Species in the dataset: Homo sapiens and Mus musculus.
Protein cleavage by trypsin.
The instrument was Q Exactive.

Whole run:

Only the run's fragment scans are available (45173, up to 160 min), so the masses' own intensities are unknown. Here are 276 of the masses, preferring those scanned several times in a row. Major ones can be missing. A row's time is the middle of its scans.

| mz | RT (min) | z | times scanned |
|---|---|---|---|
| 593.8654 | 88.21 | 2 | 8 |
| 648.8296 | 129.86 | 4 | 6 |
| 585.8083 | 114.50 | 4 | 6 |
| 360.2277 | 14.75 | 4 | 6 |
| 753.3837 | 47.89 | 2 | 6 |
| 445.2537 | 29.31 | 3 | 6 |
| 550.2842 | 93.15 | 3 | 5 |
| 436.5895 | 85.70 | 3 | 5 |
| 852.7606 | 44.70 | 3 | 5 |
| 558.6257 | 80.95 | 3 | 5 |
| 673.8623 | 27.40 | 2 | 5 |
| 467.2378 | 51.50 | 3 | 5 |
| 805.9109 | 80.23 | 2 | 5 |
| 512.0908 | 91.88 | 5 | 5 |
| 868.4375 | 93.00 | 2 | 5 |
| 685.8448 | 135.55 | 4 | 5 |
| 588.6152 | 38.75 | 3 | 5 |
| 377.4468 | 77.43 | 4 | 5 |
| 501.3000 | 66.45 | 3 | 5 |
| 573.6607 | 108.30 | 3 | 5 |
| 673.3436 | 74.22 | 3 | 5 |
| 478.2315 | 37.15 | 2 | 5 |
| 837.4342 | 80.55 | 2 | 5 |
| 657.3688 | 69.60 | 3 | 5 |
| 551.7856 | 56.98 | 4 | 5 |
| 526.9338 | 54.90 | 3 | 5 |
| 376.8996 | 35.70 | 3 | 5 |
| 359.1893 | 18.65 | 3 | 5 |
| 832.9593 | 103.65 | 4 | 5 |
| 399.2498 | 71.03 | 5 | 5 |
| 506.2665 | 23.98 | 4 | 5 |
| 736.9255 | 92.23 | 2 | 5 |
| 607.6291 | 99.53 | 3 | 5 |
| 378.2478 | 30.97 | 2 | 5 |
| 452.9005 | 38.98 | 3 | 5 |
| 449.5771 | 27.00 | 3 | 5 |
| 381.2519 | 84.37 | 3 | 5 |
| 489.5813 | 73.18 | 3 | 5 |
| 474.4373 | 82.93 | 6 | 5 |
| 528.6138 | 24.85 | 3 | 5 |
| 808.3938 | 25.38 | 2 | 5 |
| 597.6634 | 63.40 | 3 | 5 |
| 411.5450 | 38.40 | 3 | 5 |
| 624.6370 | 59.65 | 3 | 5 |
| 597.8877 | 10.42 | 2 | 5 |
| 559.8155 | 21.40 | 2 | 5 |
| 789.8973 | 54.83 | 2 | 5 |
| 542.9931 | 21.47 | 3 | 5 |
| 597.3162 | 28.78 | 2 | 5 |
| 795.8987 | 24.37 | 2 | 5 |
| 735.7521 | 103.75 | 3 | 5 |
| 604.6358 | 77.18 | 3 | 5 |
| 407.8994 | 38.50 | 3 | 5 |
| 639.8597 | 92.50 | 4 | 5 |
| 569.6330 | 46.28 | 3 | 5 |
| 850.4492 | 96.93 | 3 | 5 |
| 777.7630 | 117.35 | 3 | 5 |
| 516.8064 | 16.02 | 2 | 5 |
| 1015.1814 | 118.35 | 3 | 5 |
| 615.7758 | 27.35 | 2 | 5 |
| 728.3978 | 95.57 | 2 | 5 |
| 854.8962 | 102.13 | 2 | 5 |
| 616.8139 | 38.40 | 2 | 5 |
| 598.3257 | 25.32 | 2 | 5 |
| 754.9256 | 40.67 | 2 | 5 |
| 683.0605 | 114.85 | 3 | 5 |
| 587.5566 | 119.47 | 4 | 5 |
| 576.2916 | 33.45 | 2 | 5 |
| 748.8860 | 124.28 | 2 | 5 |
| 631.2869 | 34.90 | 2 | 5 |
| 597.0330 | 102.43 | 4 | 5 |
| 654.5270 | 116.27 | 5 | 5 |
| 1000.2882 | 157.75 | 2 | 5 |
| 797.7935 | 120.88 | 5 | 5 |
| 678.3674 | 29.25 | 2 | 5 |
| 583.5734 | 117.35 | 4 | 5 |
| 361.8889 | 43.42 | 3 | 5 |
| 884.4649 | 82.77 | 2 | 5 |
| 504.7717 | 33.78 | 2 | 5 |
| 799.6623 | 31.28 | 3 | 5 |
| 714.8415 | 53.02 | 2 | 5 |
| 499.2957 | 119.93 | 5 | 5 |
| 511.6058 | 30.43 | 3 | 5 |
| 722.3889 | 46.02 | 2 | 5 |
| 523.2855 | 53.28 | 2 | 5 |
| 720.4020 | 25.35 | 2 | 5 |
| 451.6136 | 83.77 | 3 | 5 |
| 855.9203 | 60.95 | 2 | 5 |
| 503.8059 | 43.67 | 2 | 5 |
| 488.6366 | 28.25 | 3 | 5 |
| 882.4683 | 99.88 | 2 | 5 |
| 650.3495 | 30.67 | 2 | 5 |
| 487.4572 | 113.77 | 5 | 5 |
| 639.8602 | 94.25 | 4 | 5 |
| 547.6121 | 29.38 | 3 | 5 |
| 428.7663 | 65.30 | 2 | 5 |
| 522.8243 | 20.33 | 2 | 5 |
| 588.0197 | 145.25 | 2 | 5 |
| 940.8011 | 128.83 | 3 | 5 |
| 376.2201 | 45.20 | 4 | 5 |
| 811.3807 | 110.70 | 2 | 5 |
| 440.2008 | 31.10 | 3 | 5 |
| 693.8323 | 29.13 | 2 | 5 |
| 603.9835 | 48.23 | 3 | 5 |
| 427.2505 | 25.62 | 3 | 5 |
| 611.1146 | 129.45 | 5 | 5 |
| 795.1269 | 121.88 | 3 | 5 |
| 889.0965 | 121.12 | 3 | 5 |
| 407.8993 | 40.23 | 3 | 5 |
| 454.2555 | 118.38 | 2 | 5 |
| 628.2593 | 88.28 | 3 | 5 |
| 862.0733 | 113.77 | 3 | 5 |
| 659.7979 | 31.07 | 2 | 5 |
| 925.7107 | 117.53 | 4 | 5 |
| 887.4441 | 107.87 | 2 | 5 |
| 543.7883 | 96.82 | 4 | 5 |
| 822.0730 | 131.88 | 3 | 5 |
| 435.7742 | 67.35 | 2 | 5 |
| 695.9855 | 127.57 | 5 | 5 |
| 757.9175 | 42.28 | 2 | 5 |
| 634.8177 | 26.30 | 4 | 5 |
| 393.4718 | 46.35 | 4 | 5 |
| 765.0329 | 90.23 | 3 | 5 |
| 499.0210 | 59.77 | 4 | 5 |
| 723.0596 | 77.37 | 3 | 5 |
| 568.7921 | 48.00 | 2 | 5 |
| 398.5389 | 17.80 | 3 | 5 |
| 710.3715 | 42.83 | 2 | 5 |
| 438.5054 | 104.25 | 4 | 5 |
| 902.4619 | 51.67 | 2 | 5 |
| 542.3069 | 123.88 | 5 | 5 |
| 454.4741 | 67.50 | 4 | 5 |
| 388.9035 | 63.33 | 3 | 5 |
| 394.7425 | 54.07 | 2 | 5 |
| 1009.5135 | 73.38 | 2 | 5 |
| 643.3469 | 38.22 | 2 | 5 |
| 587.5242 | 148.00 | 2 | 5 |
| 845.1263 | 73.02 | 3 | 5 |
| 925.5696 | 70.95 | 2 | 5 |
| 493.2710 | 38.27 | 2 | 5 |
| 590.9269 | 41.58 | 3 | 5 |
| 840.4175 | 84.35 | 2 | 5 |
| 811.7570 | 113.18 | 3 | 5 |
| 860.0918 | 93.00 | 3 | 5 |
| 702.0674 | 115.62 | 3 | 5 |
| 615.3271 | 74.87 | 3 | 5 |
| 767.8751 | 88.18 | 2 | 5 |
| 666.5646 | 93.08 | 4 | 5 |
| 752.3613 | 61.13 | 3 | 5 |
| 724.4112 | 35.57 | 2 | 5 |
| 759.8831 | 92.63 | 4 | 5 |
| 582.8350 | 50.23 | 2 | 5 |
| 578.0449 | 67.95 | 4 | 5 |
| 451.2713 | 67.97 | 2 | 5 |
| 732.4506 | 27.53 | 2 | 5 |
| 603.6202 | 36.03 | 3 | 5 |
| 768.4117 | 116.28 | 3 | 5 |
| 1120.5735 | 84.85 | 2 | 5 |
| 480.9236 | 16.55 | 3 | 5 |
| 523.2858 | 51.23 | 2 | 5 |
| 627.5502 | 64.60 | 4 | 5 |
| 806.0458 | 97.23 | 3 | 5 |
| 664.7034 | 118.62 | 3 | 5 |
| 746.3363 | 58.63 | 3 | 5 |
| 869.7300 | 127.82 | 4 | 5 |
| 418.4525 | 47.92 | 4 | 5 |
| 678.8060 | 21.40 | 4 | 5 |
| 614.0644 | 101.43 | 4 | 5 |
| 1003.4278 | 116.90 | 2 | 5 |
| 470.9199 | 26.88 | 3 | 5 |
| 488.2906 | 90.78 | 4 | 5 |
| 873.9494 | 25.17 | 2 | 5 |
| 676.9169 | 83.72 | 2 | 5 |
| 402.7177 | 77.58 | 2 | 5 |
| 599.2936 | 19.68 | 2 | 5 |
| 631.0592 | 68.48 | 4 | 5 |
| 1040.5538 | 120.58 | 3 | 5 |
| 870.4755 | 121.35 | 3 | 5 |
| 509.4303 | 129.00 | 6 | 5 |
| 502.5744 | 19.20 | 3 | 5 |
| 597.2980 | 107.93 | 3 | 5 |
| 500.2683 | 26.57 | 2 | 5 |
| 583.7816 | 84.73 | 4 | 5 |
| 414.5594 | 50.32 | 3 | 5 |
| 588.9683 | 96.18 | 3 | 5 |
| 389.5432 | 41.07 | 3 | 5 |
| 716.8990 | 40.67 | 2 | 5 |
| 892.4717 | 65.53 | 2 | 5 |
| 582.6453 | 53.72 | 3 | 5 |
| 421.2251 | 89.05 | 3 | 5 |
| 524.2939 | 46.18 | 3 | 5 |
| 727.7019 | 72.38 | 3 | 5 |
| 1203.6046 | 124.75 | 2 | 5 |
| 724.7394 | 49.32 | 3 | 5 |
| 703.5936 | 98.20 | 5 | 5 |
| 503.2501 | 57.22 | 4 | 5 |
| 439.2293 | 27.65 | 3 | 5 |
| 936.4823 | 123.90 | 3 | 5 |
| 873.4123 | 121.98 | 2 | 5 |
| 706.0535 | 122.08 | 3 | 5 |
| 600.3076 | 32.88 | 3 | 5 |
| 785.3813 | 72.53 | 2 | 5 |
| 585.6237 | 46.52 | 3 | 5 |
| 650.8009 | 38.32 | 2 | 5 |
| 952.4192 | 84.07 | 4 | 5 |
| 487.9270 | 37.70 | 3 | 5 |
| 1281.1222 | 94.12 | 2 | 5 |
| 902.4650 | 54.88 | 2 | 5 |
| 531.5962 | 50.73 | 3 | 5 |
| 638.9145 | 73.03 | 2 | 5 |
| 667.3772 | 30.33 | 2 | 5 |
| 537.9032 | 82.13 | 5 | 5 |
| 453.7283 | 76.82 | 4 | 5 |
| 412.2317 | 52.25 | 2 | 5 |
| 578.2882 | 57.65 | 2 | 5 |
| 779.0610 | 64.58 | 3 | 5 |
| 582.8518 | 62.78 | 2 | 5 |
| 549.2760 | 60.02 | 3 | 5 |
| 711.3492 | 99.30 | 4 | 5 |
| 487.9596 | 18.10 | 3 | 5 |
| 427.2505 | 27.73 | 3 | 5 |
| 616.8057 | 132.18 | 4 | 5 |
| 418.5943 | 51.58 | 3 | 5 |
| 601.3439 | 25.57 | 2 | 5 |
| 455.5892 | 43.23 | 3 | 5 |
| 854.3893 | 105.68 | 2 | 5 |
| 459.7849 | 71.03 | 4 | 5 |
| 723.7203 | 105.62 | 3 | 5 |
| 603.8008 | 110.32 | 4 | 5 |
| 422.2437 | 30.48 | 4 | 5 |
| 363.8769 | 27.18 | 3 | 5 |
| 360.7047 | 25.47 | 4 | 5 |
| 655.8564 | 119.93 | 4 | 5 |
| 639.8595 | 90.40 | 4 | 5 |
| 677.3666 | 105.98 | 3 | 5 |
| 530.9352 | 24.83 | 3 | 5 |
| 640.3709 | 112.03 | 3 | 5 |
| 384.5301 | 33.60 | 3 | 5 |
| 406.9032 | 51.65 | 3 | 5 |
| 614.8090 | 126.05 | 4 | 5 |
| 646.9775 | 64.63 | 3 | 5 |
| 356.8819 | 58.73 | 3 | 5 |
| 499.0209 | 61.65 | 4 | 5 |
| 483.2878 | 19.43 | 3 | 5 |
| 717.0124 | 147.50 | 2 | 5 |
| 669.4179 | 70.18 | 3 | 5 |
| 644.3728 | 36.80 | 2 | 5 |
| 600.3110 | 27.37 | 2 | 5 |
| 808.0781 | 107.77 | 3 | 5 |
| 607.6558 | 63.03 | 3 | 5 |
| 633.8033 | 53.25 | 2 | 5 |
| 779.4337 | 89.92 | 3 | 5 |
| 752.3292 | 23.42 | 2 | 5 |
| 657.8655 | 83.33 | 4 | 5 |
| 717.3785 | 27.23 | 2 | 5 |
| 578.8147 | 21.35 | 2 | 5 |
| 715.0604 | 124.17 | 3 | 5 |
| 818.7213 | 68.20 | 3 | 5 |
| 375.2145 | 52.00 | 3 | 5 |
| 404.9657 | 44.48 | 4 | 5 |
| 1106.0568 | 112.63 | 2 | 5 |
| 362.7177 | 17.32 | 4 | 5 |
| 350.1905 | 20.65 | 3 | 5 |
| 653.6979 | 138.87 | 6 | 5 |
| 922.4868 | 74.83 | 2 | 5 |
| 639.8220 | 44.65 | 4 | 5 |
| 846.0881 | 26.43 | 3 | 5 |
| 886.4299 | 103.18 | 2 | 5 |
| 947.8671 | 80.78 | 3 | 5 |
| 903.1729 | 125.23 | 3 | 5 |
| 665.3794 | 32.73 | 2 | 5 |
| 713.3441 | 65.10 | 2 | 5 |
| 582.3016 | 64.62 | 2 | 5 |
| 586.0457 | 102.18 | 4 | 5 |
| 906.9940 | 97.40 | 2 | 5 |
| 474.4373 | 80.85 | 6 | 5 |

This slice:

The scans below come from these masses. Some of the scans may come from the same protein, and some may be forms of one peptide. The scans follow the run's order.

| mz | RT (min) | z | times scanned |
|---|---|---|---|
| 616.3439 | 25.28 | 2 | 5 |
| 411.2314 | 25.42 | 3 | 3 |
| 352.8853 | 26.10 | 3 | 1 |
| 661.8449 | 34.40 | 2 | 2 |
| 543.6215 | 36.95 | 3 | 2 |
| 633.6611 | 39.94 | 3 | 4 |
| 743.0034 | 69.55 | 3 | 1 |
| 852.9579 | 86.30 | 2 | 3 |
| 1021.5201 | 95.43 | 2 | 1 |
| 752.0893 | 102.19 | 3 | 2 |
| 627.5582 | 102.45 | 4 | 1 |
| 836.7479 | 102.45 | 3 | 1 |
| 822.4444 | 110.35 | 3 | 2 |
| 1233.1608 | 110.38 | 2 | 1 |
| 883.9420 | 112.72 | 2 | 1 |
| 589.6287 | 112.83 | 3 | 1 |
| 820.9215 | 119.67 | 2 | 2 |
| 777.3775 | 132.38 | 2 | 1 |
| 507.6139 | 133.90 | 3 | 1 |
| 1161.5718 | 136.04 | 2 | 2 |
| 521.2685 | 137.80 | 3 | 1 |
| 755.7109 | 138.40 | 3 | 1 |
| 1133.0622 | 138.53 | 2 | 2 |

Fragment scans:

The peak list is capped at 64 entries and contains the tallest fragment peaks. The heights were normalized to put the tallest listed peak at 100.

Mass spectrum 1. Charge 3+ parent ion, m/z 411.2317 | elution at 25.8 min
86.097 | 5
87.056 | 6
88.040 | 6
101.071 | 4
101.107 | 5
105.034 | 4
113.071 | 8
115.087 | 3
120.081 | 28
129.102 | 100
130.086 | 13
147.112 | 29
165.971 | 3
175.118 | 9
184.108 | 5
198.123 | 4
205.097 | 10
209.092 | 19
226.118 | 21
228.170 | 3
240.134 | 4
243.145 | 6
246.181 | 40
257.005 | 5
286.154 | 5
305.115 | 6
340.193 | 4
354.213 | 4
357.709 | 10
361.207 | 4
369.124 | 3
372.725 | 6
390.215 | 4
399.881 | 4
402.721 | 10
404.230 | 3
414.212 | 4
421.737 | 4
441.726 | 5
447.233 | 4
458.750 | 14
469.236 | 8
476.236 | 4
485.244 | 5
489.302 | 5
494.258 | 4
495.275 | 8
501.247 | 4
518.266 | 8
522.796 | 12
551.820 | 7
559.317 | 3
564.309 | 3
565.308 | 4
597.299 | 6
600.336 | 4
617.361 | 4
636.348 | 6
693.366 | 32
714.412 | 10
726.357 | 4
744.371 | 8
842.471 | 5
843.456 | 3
Likeliest peptide: NKFGAPQKDVK, 0.99
Annotated peaks: a1 87.056 | immonium D 88.040 | immonium Q 101.071 | immonium K 101.107 | b2-H2O++ 113.071 | immonium F 120.081 | y1-H2O 129.102 | y1-NH3 130.086 | y1 147.112 | b2-NH3 226.118 | y2-H2O 228.170 | b2 243.145 | y2 246.181 | PQK internal 354.213 | y6++ 357.709 | y3 361.207 | b3 390.215 | KFGA internal 404.230 | y8++ 421.737 | b4 447.233 | PQKD internal 469.236 | b9-NH3++ 485.244 | y4 489.302 | y9++ 495.275 | b5-NH3 501.247 | b5 518.266 | y10++ 559.317 | y5-NH3 600.336 | y5 617.361 | y6 714.412 | b7-NH3 726.357 | y8 842.471

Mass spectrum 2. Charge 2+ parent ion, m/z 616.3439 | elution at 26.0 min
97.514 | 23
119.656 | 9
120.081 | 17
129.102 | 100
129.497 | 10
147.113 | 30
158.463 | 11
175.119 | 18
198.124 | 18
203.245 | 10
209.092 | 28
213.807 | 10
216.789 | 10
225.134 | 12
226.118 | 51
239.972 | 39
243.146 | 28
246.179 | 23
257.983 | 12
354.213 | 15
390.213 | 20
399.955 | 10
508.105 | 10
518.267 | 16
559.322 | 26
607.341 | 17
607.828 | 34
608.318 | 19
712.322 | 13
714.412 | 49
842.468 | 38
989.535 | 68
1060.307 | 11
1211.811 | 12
The same neutral mass as scan 1, at another charge and at about the same time. Shared peaks include scan 1's b2, b3, b5, y1, y2, y6, y8 and y10++.
Likeliest peptide: NKFGAPQKDVK, 0.99
Annotated peaks: immonium F 120.081 | y1-H2O 129.102 | y1 147.113 | b2-H2O 225.134 | b2-NH3 226.118 | b2 243.146 | y2 246.179 | PQK internal 354.213 | b3 390.213 | b5 518.267 | y10++ 559.322 | parent-H2O++ 607.341 | parent-NH3++ 607.828 | y6 714.412 | y8 842.468 | y9 989.535

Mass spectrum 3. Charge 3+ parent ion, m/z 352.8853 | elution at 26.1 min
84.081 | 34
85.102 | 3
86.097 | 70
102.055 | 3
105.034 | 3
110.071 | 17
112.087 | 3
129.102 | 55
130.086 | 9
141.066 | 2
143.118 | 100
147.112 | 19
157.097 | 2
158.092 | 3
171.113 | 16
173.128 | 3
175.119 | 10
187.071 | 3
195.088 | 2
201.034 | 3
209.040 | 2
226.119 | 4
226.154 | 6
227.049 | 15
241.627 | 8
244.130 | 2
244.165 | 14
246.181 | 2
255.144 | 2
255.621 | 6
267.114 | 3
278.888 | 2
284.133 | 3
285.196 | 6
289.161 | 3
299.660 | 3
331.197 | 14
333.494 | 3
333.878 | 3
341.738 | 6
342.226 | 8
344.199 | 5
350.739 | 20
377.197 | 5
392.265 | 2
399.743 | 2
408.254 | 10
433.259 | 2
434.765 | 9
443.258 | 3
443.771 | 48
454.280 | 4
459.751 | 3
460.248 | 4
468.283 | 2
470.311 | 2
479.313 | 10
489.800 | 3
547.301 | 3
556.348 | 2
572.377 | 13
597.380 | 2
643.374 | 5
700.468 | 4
Likeliest peptide: GLADKKISPK, 0.99
Annotated peaks: immonium K-NH3 84.081 | immonium L/I 86.097 | y1-H2O 129.102 | y1-NH3 130.086 | a2 143.118 | y1 147.112 | y3-H2O++ 157.097 | b2 171.113 | AD internal 187.071 | y2-H2O 226.154 | DK internal 244.130 | y2 244.165 | y3 331.197 | y9+++ 333.878 | y6-NH3++ 342.226 | y6++ 350.739 | y7-NH3++ 399.743 | y7++ 408.254 | y8-H2O++ 434.765 | ADKK internal 443.258 | y8++ 443.771 | y5 572.377 | y6 700.468

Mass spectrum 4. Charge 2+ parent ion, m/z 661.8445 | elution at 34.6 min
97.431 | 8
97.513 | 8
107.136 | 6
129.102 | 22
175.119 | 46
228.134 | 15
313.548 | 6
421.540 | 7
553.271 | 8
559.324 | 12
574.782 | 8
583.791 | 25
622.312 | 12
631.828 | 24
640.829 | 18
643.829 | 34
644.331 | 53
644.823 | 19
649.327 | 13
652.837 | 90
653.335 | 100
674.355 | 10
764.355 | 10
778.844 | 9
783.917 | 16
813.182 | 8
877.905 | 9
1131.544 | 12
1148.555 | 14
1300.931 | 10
Likeliest peptide: YLRTDDRVER, 0.90
Annotated peaks: y1 175.119 | y4 559.324 | b9++ 574.782 | b5 649.327 | parent-H2O++ 652.837 | parent-NH3++ 653.335 | y5 674.355 | b6 764.355 | b9-NH3 1131.544 | b9 1148.555

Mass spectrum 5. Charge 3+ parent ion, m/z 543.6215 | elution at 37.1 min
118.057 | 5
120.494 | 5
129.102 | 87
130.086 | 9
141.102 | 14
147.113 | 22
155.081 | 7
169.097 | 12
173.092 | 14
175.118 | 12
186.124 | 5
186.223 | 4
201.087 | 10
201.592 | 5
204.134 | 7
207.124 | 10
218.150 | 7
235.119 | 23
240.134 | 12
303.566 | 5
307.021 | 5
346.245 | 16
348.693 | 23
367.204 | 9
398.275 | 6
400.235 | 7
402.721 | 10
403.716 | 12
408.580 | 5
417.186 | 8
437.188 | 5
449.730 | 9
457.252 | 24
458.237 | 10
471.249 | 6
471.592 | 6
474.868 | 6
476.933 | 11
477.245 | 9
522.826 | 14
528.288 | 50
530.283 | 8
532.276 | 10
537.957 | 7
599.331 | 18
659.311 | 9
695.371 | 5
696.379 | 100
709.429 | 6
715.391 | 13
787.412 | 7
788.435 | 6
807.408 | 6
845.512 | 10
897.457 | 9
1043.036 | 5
Likeliest peptide: EAPHLEKQPAAGPQR, 0.99
Annotated peaks: AP-CO internal 141.102 | GP internal 155.081 | AP internal 169.097 | a2 173.092 | y1 175.118 | b2 201.087 | PH-CO internal 207.124 | PH internal 235.119 | PAA internal 240.134 | y7++ 348.693 | y3 400.235 | b4-H2O 417.186 | y4 457.252 | b8-H2O++ 458.237 | PHLE internal 477.245 | y5 528.288 | y6 599.331 | b6-H2O 659.311 | y7 696.379 | b7-H2O 787.412 | y8-NH3 807.408

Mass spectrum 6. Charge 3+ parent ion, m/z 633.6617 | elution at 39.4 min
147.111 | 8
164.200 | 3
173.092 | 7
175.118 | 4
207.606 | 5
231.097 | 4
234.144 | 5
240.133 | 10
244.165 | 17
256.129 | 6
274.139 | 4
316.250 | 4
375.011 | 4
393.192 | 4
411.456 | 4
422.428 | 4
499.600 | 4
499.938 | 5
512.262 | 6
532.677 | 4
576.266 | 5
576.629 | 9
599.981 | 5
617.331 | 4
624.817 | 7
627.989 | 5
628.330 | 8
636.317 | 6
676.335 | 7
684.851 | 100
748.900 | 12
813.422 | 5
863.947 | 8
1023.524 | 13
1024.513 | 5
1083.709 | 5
Likeliest peptide: TATEKPGPAEAARQASASR, 0.90
Annotated peaks: b2 173.092 | y1 175.118 | TE internal 231.097 | b3-H2O 256.129 | b3 274.139 | y18+++ 599.981 | parent-NH3+++ 627.989 | b6 628.330 | y13++ 636.317 | y14-NH3++ 676.335 | y14++ 684.851 | y15++ 748.900 | y16++ 813.422 | y17++ 863.947

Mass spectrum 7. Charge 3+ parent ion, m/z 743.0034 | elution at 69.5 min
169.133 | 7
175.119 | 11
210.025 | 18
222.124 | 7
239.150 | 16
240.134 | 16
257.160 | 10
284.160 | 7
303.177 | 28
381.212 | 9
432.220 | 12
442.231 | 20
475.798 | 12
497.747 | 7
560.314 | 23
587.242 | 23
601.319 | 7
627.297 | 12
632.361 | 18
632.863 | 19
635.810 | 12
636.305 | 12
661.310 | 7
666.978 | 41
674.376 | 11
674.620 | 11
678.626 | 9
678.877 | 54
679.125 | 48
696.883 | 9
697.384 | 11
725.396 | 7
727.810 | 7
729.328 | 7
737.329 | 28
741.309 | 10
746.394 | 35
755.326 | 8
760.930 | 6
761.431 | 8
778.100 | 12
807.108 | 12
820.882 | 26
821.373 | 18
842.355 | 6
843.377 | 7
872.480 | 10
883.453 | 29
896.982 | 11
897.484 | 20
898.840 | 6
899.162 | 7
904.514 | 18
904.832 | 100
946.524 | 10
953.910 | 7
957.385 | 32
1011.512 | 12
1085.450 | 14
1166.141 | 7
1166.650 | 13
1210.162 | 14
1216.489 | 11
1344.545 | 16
Likeliest peptide: [+42.0106]-ADSRDPASDQMQHWKEQR, 0.99
Annotated peaks: y1 175.119 | y2 303.177 | y3 432.220 | y6++ 442.231 | y7-NH3++ 497.747 | y4 560.314 | b5 587.242 | y9-NH3++ 627.297 | y9++ 635.810 | y16+++ 666.978 | parent-NH3+++ 737.329 | b13++ 741.309 | y5 746.394 | b7 755.326 | y13++ 820.882 | b8 842.355 | y6 883.453 | b16-H2O++ 953.910 | b9 957.385 | y7 1011.512 | b10 1085.450 | b11 1216.489 | b12 1344.545

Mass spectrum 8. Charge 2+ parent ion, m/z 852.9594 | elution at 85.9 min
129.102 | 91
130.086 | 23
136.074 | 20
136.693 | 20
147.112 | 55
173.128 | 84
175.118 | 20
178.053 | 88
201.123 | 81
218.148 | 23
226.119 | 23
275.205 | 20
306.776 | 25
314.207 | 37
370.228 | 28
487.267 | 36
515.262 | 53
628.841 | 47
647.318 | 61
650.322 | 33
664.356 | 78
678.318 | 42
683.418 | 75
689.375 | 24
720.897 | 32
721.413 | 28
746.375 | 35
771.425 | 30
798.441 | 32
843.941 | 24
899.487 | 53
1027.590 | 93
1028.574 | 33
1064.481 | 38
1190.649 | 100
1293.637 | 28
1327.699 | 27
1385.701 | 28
Likeliest peptide: YTLHYKTDAPLNIR, 0.99
Annotated peaks: immonium Y 136.074 | y1 175.118 | a4 487.267 | b4 515.262 | a5 650.322 | y11++ 664.356 | b5 678.318 | y6 683.418 | y12++ 720.897 | y13++ 771.425 | y7 798.441 | parent-H2O++ 843.941 | y8 899.487 | y9 1027.590 | y10 1190.649 | y11 1327.699

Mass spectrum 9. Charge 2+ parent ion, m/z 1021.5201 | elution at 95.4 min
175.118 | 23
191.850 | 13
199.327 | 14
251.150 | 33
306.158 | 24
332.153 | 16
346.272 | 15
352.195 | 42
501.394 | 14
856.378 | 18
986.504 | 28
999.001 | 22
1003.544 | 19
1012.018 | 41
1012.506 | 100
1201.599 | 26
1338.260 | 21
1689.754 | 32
Likeliest peptide: unassigned

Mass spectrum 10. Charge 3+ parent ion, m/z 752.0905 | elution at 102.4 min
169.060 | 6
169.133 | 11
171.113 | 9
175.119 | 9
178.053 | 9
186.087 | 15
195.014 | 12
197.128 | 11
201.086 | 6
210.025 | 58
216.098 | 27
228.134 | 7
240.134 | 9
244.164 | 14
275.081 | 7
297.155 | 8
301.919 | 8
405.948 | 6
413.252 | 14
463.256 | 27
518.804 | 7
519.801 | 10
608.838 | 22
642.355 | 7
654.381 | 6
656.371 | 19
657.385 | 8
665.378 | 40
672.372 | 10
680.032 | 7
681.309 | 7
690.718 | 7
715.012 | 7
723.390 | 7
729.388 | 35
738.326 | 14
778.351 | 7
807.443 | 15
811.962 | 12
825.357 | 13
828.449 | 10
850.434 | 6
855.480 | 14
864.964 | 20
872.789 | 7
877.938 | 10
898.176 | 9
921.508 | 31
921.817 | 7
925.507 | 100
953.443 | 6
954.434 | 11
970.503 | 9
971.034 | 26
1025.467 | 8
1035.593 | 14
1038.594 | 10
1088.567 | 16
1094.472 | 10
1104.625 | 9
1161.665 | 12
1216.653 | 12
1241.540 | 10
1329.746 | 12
Likeliest peptide: TFYLTLVSKYIKEHKLDR, 0.60; else something unlisted, 0.40
Annotated peaks: y1 175.119 | y7++ 463.256 | y8++ 519.801 | b10++ 608.838 | b11-H2O++ 656.371 | b11++ 665.378 | b8 925.507 | b9-H2O 1035.593 | y8 1038.594 | b10 1216.653 | b11 1329.746

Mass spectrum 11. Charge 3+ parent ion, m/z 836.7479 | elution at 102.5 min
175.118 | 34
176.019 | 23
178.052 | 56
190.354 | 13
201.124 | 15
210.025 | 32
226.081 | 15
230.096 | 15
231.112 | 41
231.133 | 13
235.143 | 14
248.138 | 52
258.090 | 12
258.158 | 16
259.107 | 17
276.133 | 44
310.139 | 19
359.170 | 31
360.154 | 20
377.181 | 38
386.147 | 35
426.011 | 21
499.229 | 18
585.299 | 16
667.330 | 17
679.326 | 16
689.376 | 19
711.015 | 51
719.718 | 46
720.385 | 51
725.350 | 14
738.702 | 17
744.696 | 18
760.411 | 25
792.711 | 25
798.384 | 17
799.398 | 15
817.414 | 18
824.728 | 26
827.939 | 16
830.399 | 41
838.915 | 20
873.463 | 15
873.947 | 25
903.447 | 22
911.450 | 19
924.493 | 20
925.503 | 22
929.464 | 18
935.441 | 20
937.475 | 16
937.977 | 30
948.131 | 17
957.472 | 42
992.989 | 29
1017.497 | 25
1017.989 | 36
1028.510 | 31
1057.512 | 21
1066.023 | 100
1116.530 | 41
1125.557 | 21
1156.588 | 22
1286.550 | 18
Likeliest peptide: QFTPC[+57.0215]QLLADHANSPNKKFYQ as its M+1 isotope, 0.95
Annotated peaks: a2 248.138 | b2-NH3 259.107 | b2 276.133 | y2 310.139 | b3-H2O 359.170 | b3-NH3 360.154 | b3 377.181 | PC[+57.0215]Q internal 386.147 | PC[+57.0215]QL internal 499.229 | y4 585.299 | y11++ 667.330 | y18+++ 711.015 | y19+++ 744.696 | parent-H2O+++ 830.399 | y15++ 873.463 | y7 924.493 | y7 isotope 925.503 | y16++ 937.475 | y16++ isotope 937.977 | y17++ 1017.497 | y18-NH3++ 1057.512 | y18++ 1066.023 | y19++ 1116.530 | y9 1125.557

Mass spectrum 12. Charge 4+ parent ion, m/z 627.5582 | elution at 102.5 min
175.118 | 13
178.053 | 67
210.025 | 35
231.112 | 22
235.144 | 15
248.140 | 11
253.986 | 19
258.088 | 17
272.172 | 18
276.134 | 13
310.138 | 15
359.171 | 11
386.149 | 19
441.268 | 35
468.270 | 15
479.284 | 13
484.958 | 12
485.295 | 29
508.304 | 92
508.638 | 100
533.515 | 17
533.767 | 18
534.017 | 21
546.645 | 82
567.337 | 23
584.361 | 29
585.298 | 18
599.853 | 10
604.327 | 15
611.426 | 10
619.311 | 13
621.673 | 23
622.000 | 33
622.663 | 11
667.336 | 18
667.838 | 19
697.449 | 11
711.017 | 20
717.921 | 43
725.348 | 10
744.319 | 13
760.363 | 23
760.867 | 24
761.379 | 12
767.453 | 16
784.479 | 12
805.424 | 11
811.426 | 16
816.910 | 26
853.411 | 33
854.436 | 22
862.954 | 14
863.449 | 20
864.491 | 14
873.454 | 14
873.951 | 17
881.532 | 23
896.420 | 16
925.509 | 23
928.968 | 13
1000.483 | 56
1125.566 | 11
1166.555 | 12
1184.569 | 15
Likeliest peptide: QFTPC[+57.0215]QLLADHANSPNKKFYQ, 0.90
Annotated peaks: a2 248.140 | b2 276.134 | y2 310.138 | b3-H2O 359.171 | y18++++ 533.515 | y18++++ isotope 533.767 | y18++++ 2nd isotope 534.017 | y4 585.298 | y11++ 667.336 | y11++ isotope 667.838 | y18+++ 711.017 | b6-H2O 744.319 | y13++ 760.363 | y13++ isotope 760.867 | y14++ 816.910 | y15++ 873.454 | y15++ isotope 873.951 | y16-NH3++ 928.968 | y9 1125.566

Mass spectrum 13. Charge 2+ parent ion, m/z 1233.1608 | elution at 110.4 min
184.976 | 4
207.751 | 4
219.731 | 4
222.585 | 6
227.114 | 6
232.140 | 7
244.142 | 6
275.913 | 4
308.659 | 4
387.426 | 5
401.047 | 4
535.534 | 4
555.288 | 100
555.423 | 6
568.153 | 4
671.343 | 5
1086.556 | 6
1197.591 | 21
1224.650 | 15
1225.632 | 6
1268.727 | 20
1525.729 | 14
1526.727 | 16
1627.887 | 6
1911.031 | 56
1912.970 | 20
Likeliest peptide: SRPVDPSVPFDSKLGVIPNVEGR, 0.90
Annotated peaks: b2-NH3 227.114 | y2 232.140 | b2 244.142 | b5 555.288 | y6 671.343 | b11 1197.591 | parent-NH3++ 1224.650 | y12 1268.727 | y15 1627.887 | y18 1911.031

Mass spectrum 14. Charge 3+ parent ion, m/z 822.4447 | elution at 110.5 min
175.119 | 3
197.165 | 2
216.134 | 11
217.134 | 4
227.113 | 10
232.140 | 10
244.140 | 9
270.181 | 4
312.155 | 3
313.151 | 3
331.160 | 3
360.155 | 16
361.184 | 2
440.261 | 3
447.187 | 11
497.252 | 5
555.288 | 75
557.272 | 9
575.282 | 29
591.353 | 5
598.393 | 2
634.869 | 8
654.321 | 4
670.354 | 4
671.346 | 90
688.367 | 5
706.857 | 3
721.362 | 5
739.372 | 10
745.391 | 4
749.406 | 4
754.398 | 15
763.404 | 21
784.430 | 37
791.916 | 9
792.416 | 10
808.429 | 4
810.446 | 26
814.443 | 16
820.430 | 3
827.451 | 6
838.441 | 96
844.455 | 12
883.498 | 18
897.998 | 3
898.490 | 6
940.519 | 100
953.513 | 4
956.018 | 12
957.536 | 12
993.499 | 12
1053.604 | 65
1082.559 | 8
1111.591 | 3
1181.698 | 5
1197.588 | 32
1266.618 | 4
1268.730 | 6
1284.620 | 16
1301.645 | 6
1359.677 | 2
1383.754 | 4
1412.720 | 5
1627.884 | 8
The same neutral mass as scan 13, in a different charge state and at about the same time. Recurring here: scan 13's b2, b5, b11, y2, y6, y12 and y15.
Likeliest peptide: SRPVDPSVPFDSKLGVIPNVEGR, 0.99
Annotated peaks: y1 175.119 | SK internal 216.134 | b2-NH3 227.113 | y2 232.140 | b2 244.140 | LGV internal 270.181 | PVD internal 312.155 | DSK-H2O internal 313.151 | DSK internal 331.160 | PFD internal 360.155 | y3 361.184 | b4 440.261 | PFDS internal 447.187 | b5 555.288 | y5-NH3 557.272 | PFDSK internal 575.282 | y11++ 591.353 | y12++ 634.869 | y6-NH3 654.321 | y6 671.346 | PFDSKL internal 688.367 | b13++ 706.857 | b7-H2O 721.362 | b7 739.372 | b14-H2O++ 754.398 | b14++ 763.404 | y7 784.430 | b15++ 791.916 | b15++ isotope 792.416 | a8 810.446 | y15++ 814.443 | b8-H2O 820.430 | b8 838.441 | y8 883.498 | b17++ 897.998 | y17-H2O++ 898.490 | y9 940.519 | y18++ 956.018 | y10 1053.604 | b10 1082.559 | y21++ 1111.591 | y11 1181.698 | b11 1197.588 | b12-H2O 1266.618 | y12 1268.730 | b12 1284.620 | y13 1383.754 | b13 1412.720 | y15 1627.884

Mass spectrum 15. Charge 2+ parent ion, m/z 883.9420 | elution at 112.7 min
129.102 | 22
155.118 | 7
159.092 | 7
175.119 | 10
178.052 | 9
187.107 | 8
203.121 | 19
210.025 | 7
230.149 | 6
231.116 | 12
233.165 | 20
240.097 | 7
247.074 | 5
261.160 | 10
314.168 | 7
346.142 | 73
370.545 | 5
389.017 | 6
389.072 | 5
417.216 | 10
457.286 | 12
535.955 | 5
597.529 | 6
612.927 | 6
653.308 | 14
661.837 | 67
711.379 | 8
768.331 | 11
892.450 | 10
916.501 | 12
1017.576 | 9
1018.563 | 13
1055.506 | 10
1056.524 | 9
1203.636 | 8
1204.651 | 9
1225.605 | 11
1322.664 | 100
Likeliest peptide: VMDVPGLYC[+57.0215]SGWVKR, 0.99
Annotated peaks: immonium W 159.092 | y1 175.119 | a2 203.121 | b2 231.116 | MD internal 247.074 | b3 346.142 | y11++ 661.837 | y7 892.450 | y8 1055.506 | y10 1225.605 | y11 1322.664

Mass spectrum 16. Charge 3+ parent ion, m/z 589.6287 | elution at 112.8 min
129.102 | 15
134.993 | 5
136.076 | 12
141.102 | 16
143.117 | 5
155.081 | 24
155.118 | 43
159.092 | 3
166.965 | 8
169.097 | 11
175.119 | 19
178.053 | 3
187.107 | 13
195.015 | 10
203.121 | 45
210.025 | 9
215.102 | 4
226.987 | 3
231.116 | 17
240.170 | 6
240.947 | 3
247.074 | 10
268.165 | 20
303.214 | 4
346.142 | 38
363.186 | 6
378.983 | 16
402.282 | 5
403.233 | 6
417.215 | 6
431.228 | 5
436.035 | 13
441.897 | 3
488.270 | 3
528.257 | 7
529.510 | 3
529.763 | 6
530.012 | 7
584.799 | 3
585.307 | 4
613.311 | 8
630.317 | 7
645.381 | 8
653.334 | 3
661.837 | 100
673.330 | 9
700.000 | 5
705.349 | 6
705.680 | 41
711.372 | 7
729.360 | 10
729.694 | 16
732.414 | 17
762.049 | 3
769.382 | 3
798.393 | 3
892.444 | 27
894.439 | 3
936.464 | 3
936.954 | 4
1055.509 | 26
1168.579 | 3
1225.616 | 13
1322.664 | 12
The same neutral mass as scan 15, at another charge and at about the same time. Shared peaks include that scan's b2, b3, y1, y7, y8, y10, y11 and y11++.
Likeliest peptide: VMDVPGLYC[+57.0215]SGWVKR, 0.99
Annotated peaks: immonium Y 136.076 | PG internal 155.081 | immonium W 159.092 | y1 175.119 | DV-CO internal 187.107 | a2 203.121 | DV internal 215.102 | b2 231.116 | MD internal 247.074 | PGL internal 268.165 | y2 303.214 | b3 346.142 | y3 402.282 | PGLY internal 431.228 | y8++ 528.257 | y9++ 584.799 | y10++ 613.311 | y5 645.381 | y11++ 661.837 | y12++ 711.372 | y6 732.414 | y7 892.444 | y8 1055.509 | y10 1225.616 | y11 1322.664

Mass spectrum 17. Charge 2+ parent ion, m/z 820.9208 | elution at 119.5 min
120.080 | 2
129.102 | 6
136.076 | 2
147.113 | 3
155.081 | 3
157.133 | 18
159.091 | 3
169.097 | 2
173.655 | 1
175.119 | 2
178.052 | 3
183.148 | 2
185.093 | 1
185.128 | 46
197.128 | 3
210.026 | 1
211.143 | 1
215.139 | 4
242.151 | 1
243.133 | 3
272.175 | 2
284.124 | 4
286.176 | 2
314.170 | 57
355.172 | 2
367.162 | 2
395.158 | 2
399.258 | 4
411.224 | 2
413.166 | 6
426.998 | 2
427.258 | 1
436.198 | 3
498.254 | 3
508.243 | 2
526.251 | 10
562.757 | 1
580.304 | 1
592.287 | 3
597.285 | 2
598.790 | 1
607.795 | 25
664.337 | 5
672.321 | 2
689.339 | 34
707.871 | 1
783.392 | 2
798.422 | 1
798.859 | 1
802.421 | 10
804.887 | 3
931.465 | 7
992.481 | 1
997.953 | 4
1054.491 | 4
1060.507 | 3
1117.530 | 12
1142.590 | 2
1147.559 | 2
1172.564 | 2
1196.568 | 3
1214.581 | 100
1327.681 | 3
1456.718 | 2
Likeliest peptide: ALEIPGEELPGVCSAR, 0.99
Annotated peaks: PG internal 155.081 | a2 157.133 | y1 175.119 | IP-CO internal 183.148 | b2 185.128 | IP internal 211.143 | LE-CO internal 215.139 | LE internal 243.133 | PGE internal 284.124 | a3 286.176 | b3 314.170 | a4 399.258 | PGEE internal 413.166 | b4 427.258 | y4 436.198 | PGEEL internal 526.251 | y6 592.287 | y12-H2O++ 598.790 | y12++ 607.795 | y13++ 664.337 | y7 689.339 | y8 802.421 | y9 931.465 | y10 1060.507 | y11 1117.530 | y12-H2O 1196.568 | y12 1214.581 | y14 1456.718

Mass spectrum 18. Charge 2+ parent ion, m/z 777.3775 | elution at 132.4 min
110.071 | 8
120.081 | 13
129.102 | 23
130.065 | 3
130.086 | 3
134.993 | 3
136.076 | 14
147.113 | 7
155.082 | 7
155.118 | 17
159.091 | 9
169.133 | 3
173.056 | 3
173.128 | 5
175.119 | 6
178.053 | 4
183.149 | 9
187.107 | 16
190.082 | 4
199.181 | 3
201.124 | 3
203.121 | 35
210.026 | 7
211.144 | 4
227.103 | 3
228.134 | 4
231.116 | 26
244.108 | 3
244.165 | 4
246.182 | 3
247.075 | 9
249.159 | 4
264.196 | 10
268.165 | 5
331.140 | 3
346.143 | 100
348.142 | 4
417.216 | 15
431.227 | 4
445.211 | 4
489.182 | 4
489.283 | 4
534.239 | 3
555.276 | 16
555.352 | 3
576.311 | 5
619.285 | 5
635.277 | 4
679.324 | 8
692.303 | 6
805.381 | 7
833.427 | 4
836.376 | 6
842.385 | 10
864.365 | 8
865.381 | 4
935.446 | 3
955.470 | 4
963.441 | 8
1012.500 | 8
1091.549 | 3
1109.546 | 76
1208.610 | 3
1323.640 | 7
Against scan 16, the neutral mass is about 213.12 Da lighter. Shared peaks include that scan's b2 and b3. Shifted by that mass, divided by the ion's charge: scan 16's y7 to 679.324 (y6 here), y8 to 842.385 (y7 here), y10 to 1012.500 (y9 here), y11 to 1109.546 (y10 here), y11++ to 555.276 (y10++ here).
Likeliest peptide: VMDVPGLYCSGWVK, 0.99
Annotated peaks: y1-H2O 129.102 | y1-NH3 130.086 | immonium Y 136.076 | y1 147.113 | PG internal 155.082 | immonium W 159.091 | a2 203.121 | b2 231.116 | GW internal 244.108 | y2 246.182 | MD internal 247.075 | PGL internal 268.165 | SGW internal 331.140 | b3 346.143 | a4 417.216 | PGLY internal 431.227 | b4 445.211 | y4 489.283 | PGLYC internal 534.239 | y10++ 555.276 | y5 576.311 | y6 679.324 | y7 842.385 | y8 955.470 | y9 1012.500 | y10 1109.546 | y11 1208.610 | y12 1323.640

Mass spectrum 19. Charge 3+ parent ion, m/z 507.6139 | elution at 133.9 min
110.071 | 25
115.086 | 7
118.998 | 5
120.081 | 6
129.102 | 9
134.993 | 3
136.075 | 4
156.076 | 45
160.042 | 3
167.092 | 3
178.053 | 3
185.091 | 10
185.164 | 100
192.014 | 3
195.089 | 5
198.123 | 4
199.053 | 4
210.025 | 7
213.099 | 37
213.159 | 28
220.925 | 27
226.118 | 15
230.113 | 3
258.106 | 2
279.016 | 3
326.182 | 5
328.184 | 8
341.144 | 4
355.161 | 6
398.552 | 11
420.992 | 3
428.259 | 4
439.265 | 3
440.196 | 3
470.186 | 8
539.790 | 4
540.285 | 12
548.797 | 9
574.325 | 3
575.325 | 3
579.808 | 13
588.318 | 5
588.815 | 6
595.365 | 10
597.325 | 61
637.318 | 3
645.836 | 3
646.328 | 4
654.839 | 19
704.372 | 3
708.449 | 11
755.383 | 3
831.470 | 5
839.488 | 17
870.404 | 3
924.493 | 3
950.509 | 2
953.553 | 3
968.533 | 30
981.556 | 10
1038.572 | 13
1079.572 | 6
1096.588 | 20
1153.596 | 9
Likeliest peptide: LVDPQEMLRLLGH, 0.99
Annotated peaks: immonium H 110.071 | y1 156.076 | a2 185.164 | y2-H2O 195.089 | PQ-CO internal 198.123 | y2 213.099 | b2 213.159 | PQ internal 226.118 | QE-CO internal 230.113 | QE internal 258.106 | y3 326.182 | b3 328.184 | DPQ internal 341.144 | PQE internal 355.161 | y10+++ 398.552 | y4 439.265 | DPQE internal 470.186 | y9-H2O++ 539.790 | y9-NH3++ 540.285 | y9++ 548.797 | y10-H2O++ 588.318 | y10-NH3++ 588.815 | y5 595.365 | y10++ 597.325 | y11-H2O++ 645.836 | y11-NH3++ 646.328 | y11++ 654.839 | y12++ 704.372 | y6 708.449 | PQEMLR internal 755.383 | y7 839.488 | y8 968.533 | y9-NH3 1079.572 | y9 1096.588

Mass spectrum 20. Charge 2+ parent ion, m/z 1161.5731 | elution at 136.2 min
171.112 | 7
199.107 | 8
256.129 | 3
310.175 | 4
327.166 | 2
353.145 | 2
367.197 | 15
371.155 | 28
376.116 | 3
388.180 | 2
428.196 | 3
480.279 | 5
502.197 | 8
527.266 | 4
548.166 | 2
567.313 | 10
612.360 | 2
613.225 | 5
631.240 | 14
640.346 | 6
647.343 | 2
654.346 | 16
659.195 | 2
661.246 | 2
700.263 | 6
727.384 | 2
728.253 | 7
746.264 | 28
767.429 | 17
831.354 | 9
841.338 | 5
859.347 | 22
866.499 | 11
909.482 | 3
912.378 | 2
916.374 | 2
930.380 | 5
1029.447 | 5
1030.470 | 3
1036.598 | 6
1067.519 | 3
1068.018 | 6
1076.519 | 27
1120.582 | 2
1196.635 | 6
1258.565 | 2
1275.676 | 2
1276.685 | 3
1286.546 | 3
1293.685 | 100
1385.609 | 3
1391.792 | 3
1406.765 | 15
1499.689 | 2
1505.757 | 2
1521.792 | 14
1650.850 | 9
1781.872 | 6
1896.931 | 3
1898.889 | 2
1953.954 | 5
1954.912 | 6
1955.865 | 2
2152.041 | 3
Likeliest peptide: AVPTGDMEDLPC[+57.0215]GLVLSSIGYK, 0.99
Annotated peaks: b2 171.112 | PT internal 199.107 | PTG internal 256.129 | y2 310.175 | y3 367.197 | PTGD internal 371.155 | DME internal 376.116 | LPC[+57.0215]G internal 428.196 | y4 480.279 | PTGDM internal 502.197 | PC[+57.0215]GLV internal 527.266 | y5 567.313 | PTGDME internal 631.240 | PC[+57.0215]GLVL internal 640.346 | y12++ 647.343 | y6 654.346 | y7 767.429 | y8 866.499 | b9 916.374 | b10 1029.447 | y10 1036.598 | y20-H2O++ 1067.519 | y20-NH3++ 1068.018 | y20++ 1076.519 | y11 1196.635 | y12-H2O 1275.676 | y12-NH3 1276.685 | b12 1286.546 | y12 1293.685 | y13 1406.765 | y14 1521.792 | y15 1650.850 | y16 1781.872 | y17 1896.931 | y18 1953.954 | y20 2152.041

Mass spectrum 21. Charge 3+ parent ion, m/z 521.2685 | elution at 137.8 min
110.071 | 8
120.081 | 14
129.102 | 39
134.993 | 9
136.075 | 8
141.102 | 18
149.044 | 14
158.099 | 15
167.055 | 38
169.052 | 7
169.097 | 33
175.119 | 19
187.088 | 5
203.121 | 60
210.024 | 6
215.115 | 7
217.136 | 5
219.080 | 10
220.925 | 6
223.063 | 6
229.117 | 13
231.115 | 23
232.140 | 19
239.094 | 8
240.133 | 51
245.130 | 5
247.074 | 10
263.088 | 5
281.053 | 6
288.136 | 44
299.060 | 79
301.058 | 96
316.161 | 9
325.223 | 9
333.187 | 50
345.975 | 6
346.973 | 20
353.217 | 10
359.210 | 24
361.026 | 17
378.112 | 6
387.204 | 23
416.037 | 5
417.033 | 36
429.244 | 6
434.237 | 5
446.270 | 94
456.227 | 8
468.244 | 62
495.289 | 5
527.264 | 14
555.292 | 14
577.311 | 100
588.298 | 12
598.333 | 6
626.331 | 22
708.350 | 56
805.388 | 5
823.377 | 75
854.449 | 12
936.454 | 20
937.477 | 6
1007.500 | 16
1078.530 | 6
Likeliest peptide: MVGVPAALDMMLTGR, 0.99
Annotated peaks: PA-CO internal 141.102 | PA internal 169.097 | y1 175.119 | a2 203.121 | y2-NH3 215.115 | ML-CO internal 217.136 | DM-CO internal 219.080 | LD internal 229.117 | b2 231.115 | y2 232.140 | PAA internal 240.133 | ML internal 245.130 | DM internal 247.074 | MM internal 263.088 | b3 288.136 | y3-NH3 316.161 | y3 333.187 | VGVP internal 353.217 | a4 359.210 | DMM internal 378.112 | b4 387.204 | y4-NH3 429.244 | y4 446.270 | PAALD internal 468.244 | b6 555.292 | y5 577.311 | y11++ 588.298 | a7 598.333 | b7 626.331 | y6 708.350 | y7 823.377 | b9 854.449 | y8 936.454 | y9 1007.500 | y10 1078.530

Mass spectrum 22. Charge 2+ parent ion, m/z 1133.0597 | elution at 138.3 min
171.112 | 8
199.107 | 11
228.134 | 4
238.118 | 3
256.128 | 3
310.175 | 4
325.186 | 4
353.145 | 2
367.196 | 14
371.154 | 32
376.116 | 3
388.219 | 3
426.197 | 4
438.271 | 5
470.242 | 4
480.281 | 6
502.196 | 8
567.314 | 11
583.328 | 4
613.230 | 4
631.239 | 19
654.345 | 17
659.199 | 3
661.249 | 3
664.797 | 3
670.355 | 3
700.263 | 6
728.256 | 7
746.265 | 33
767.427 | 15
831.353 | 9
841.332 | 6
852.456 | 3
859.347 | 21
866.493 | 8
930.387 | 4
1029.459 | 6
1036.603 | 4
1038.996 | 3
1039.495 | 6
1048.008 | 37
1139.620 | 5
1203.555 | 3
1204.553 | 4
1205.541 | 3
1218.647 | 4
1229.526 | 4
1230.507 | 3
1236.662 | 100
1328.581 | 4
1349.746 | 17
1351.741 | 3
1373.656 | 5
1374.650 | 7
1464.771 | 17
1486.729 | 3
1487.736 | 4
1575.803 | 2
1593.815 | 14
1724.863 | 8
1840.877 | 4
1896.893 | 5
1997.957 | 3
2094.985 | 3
Relative to scan 20, the neutral mass is about 57.03 Da lighter. The peaks in common include that scan's y2, y3, y4, y5, y6, y7, y8 and y10. Moved by the same mass: scan 20's b12 to 1229.526, y11 to 1139.620, y12 to 1236.662, y13 to 1349.746, y14 to 1464.771.
Likeliest peptide: AVPTGDMEDLPCGLVLSSIGYK, 0.99
Annotated peaks: b2 171.112 | PT internal 199.107 | PTG-H2O internal 238.118 | PTG internal 256.128 | y2 310.175 | y3 367.196 | PTGD internal 371.154 | DME internal 376.116 | PCGLV internal 470.242 | y4 480.281 | PTGDM internal 502.196 | y5 567.314 | PCGLVL internal 583.328 | PTGDME internal 631.239 | y6 654.345 | y7 767.427 | y8 866.493 | b10 1029.459 | y10 1036.603 | y20-H2O++ 1038.996 | y20-NH3++ 1039.495 | y20++ 1048.008 | y11 1139.620 | y12-H2O 1218.647 | b12 1229.526 | y12 1236.662 | y13 1349.746 | y14 1464.771 | y15-H2O 1575.803 | y15 1593.815 | y16 1724.863 | y18 1896.893 | y19 1997.957 | y20 2094.985

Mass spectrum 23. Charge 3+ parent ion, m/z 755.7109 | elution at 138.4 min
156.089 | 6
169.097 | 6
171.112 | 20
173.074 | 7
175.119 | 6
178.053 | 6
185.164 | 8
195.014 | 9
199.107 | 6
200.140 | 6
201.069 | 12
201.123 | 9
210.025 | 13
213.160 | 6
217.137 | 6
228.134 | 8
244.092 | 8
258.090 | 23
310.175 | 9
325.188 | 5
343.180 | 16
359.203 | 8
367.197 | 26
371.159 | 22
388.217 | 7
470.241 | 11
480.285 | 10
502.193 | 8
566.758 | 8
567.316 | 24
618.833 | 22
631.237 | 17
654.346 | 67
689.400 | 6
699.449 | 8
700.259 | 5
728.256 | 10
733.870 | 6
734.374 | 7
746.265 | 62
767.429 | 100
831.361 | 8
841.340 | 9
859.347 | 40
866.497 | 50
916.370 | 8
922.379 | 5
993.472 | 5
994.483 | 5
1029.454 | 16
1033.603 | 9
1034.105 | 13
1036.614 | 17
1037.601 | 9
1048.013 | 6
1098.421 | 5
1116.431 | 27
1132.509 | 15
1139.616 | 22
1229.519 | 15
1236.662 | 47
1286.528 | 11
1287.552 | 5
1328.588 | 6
The same neutral mass as scan 22, in a different charge state and at about the same time. Recurring here: scan 22's y5, y6, y7, y8, y10, y11, y12 and y20++.
Likeliest peptide: AVPTGDMEDLPCGLVLSSIGYK, 0.99
Annotated peaks: b2 171.112 | PC-CO internal 173.074 | LV-CO internal 185.164 | PT internal 199.107 | PC internal 201.069 | LS internal 201.123 | LV internal 213.160 | PCG internal 258.090 | y2 310.175 | y3 367.197 | PTGD internal 371.159 | PCGLV internal 470.241 | y4 480.285 | PTGDM internal 502.193 | y5 567.316 | y12++ 618.833 | PTGDME internal 631.237 | y6 654.346 | y7 767.429 | y8 866.497 | b9 916.370 | b10 1029.454 | y10 1036.614 | y20++ 1048.013 | y11 1139.616 | b12 1229.519 | y12 1236.662 | b13 1286.528

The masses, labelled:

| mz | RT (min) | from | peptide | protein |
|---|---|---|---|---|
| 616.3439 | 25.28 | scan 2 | NKFGAPQKDVK | HADHA |
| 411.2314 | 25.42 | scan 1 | NKFGAPQKDVK | HADHA |
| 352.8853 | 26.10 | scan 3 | GLADKKISPK | HADHA |
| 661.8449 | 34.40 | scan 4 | YLRTDDRVER | MGST1 |
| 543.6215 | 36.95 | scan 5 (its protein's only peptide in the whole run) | EAPHLEKQPAAGPQR | AKIP1 (rests on one peptide) |
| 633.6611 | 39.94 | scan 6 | TATEKPGPAEAARQASASR | FDXR |
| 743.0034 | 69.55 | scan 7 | [+42.0106]-ADSRDPASDQMQHWKEQR | CAT |
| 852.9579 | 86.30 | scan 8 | YTLHYKTDAPLNIR | TRAP1 |
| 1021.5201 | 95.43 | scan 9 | unknown | - |
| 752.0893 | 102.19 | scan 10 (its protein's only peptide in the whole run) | TFYLTLVSKYIKEHKLDR (uncertain) | Zfp934, if the peptide is right (rests on one peptide) |
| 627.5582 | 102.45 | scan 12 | QFTPC[+57.0215]QLLADHANSPNKKFYQ | HADHA |
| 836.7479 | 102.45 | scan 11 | QFTPC[+57.0215]QLLADHANSPNKKFYQ as its M+1 isotope | HADHA |
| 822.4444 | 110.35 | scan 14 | SRPVDPSVPFDSKLGVIPNVEGR | FDXR |
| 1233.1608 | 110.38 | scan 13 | SRPVDPSVPFDSKLGVIPNVEGR | FDXR |
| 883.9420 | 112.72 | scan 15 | VMDVPGLYC[+57.0215]SGWVKR | FDXR |
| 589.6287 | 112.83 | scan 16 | VMDVPGLYC[+57.0215]SGWVKR | FDXR |
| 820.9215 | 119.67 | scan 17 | ALEIPGEELPGVCSAR | FDXR |
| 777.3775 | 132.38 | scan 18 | VMDVPGLYCSGWVK | FDXR |
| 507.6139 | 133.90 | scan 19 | LVDPQEMLRLLGH | FDXR |
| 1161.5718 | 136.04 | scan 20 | AVPTGDMEDLPC[+57.0215]GLVLSSIGYK | FDXR |
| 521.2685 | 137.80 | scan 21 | MVGVPAALDMMLTGR | HADHA |
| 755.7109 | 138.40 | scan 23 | AVPTGDMEDLPCGLVLSSIGYK | FDXR |
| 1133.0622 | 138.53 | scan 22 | AVPTGDMEDLPCGLVLSSIGYK | FDXR |

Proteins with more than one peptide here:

- Scans 1, 2, 3, 11, 12 and 21: 4 peptides of Trifunctional enzyme subunit alpha, mitochondrial (HADHA, P40939). These scans cover residues 191-205, 250-259, 352-362 and 743-763 of its 763 residues.
- Scans 6, 13, 14, 15, 16, 17, 18, 19, 20, 22 and 23: 7 peptides of NADPH:adrenodoxin oxidoreductase, mitochondrial (FDXR, P22570). These scans cover residues 140-155, 283-301, 342-401 and 479-491 of its 491 residues.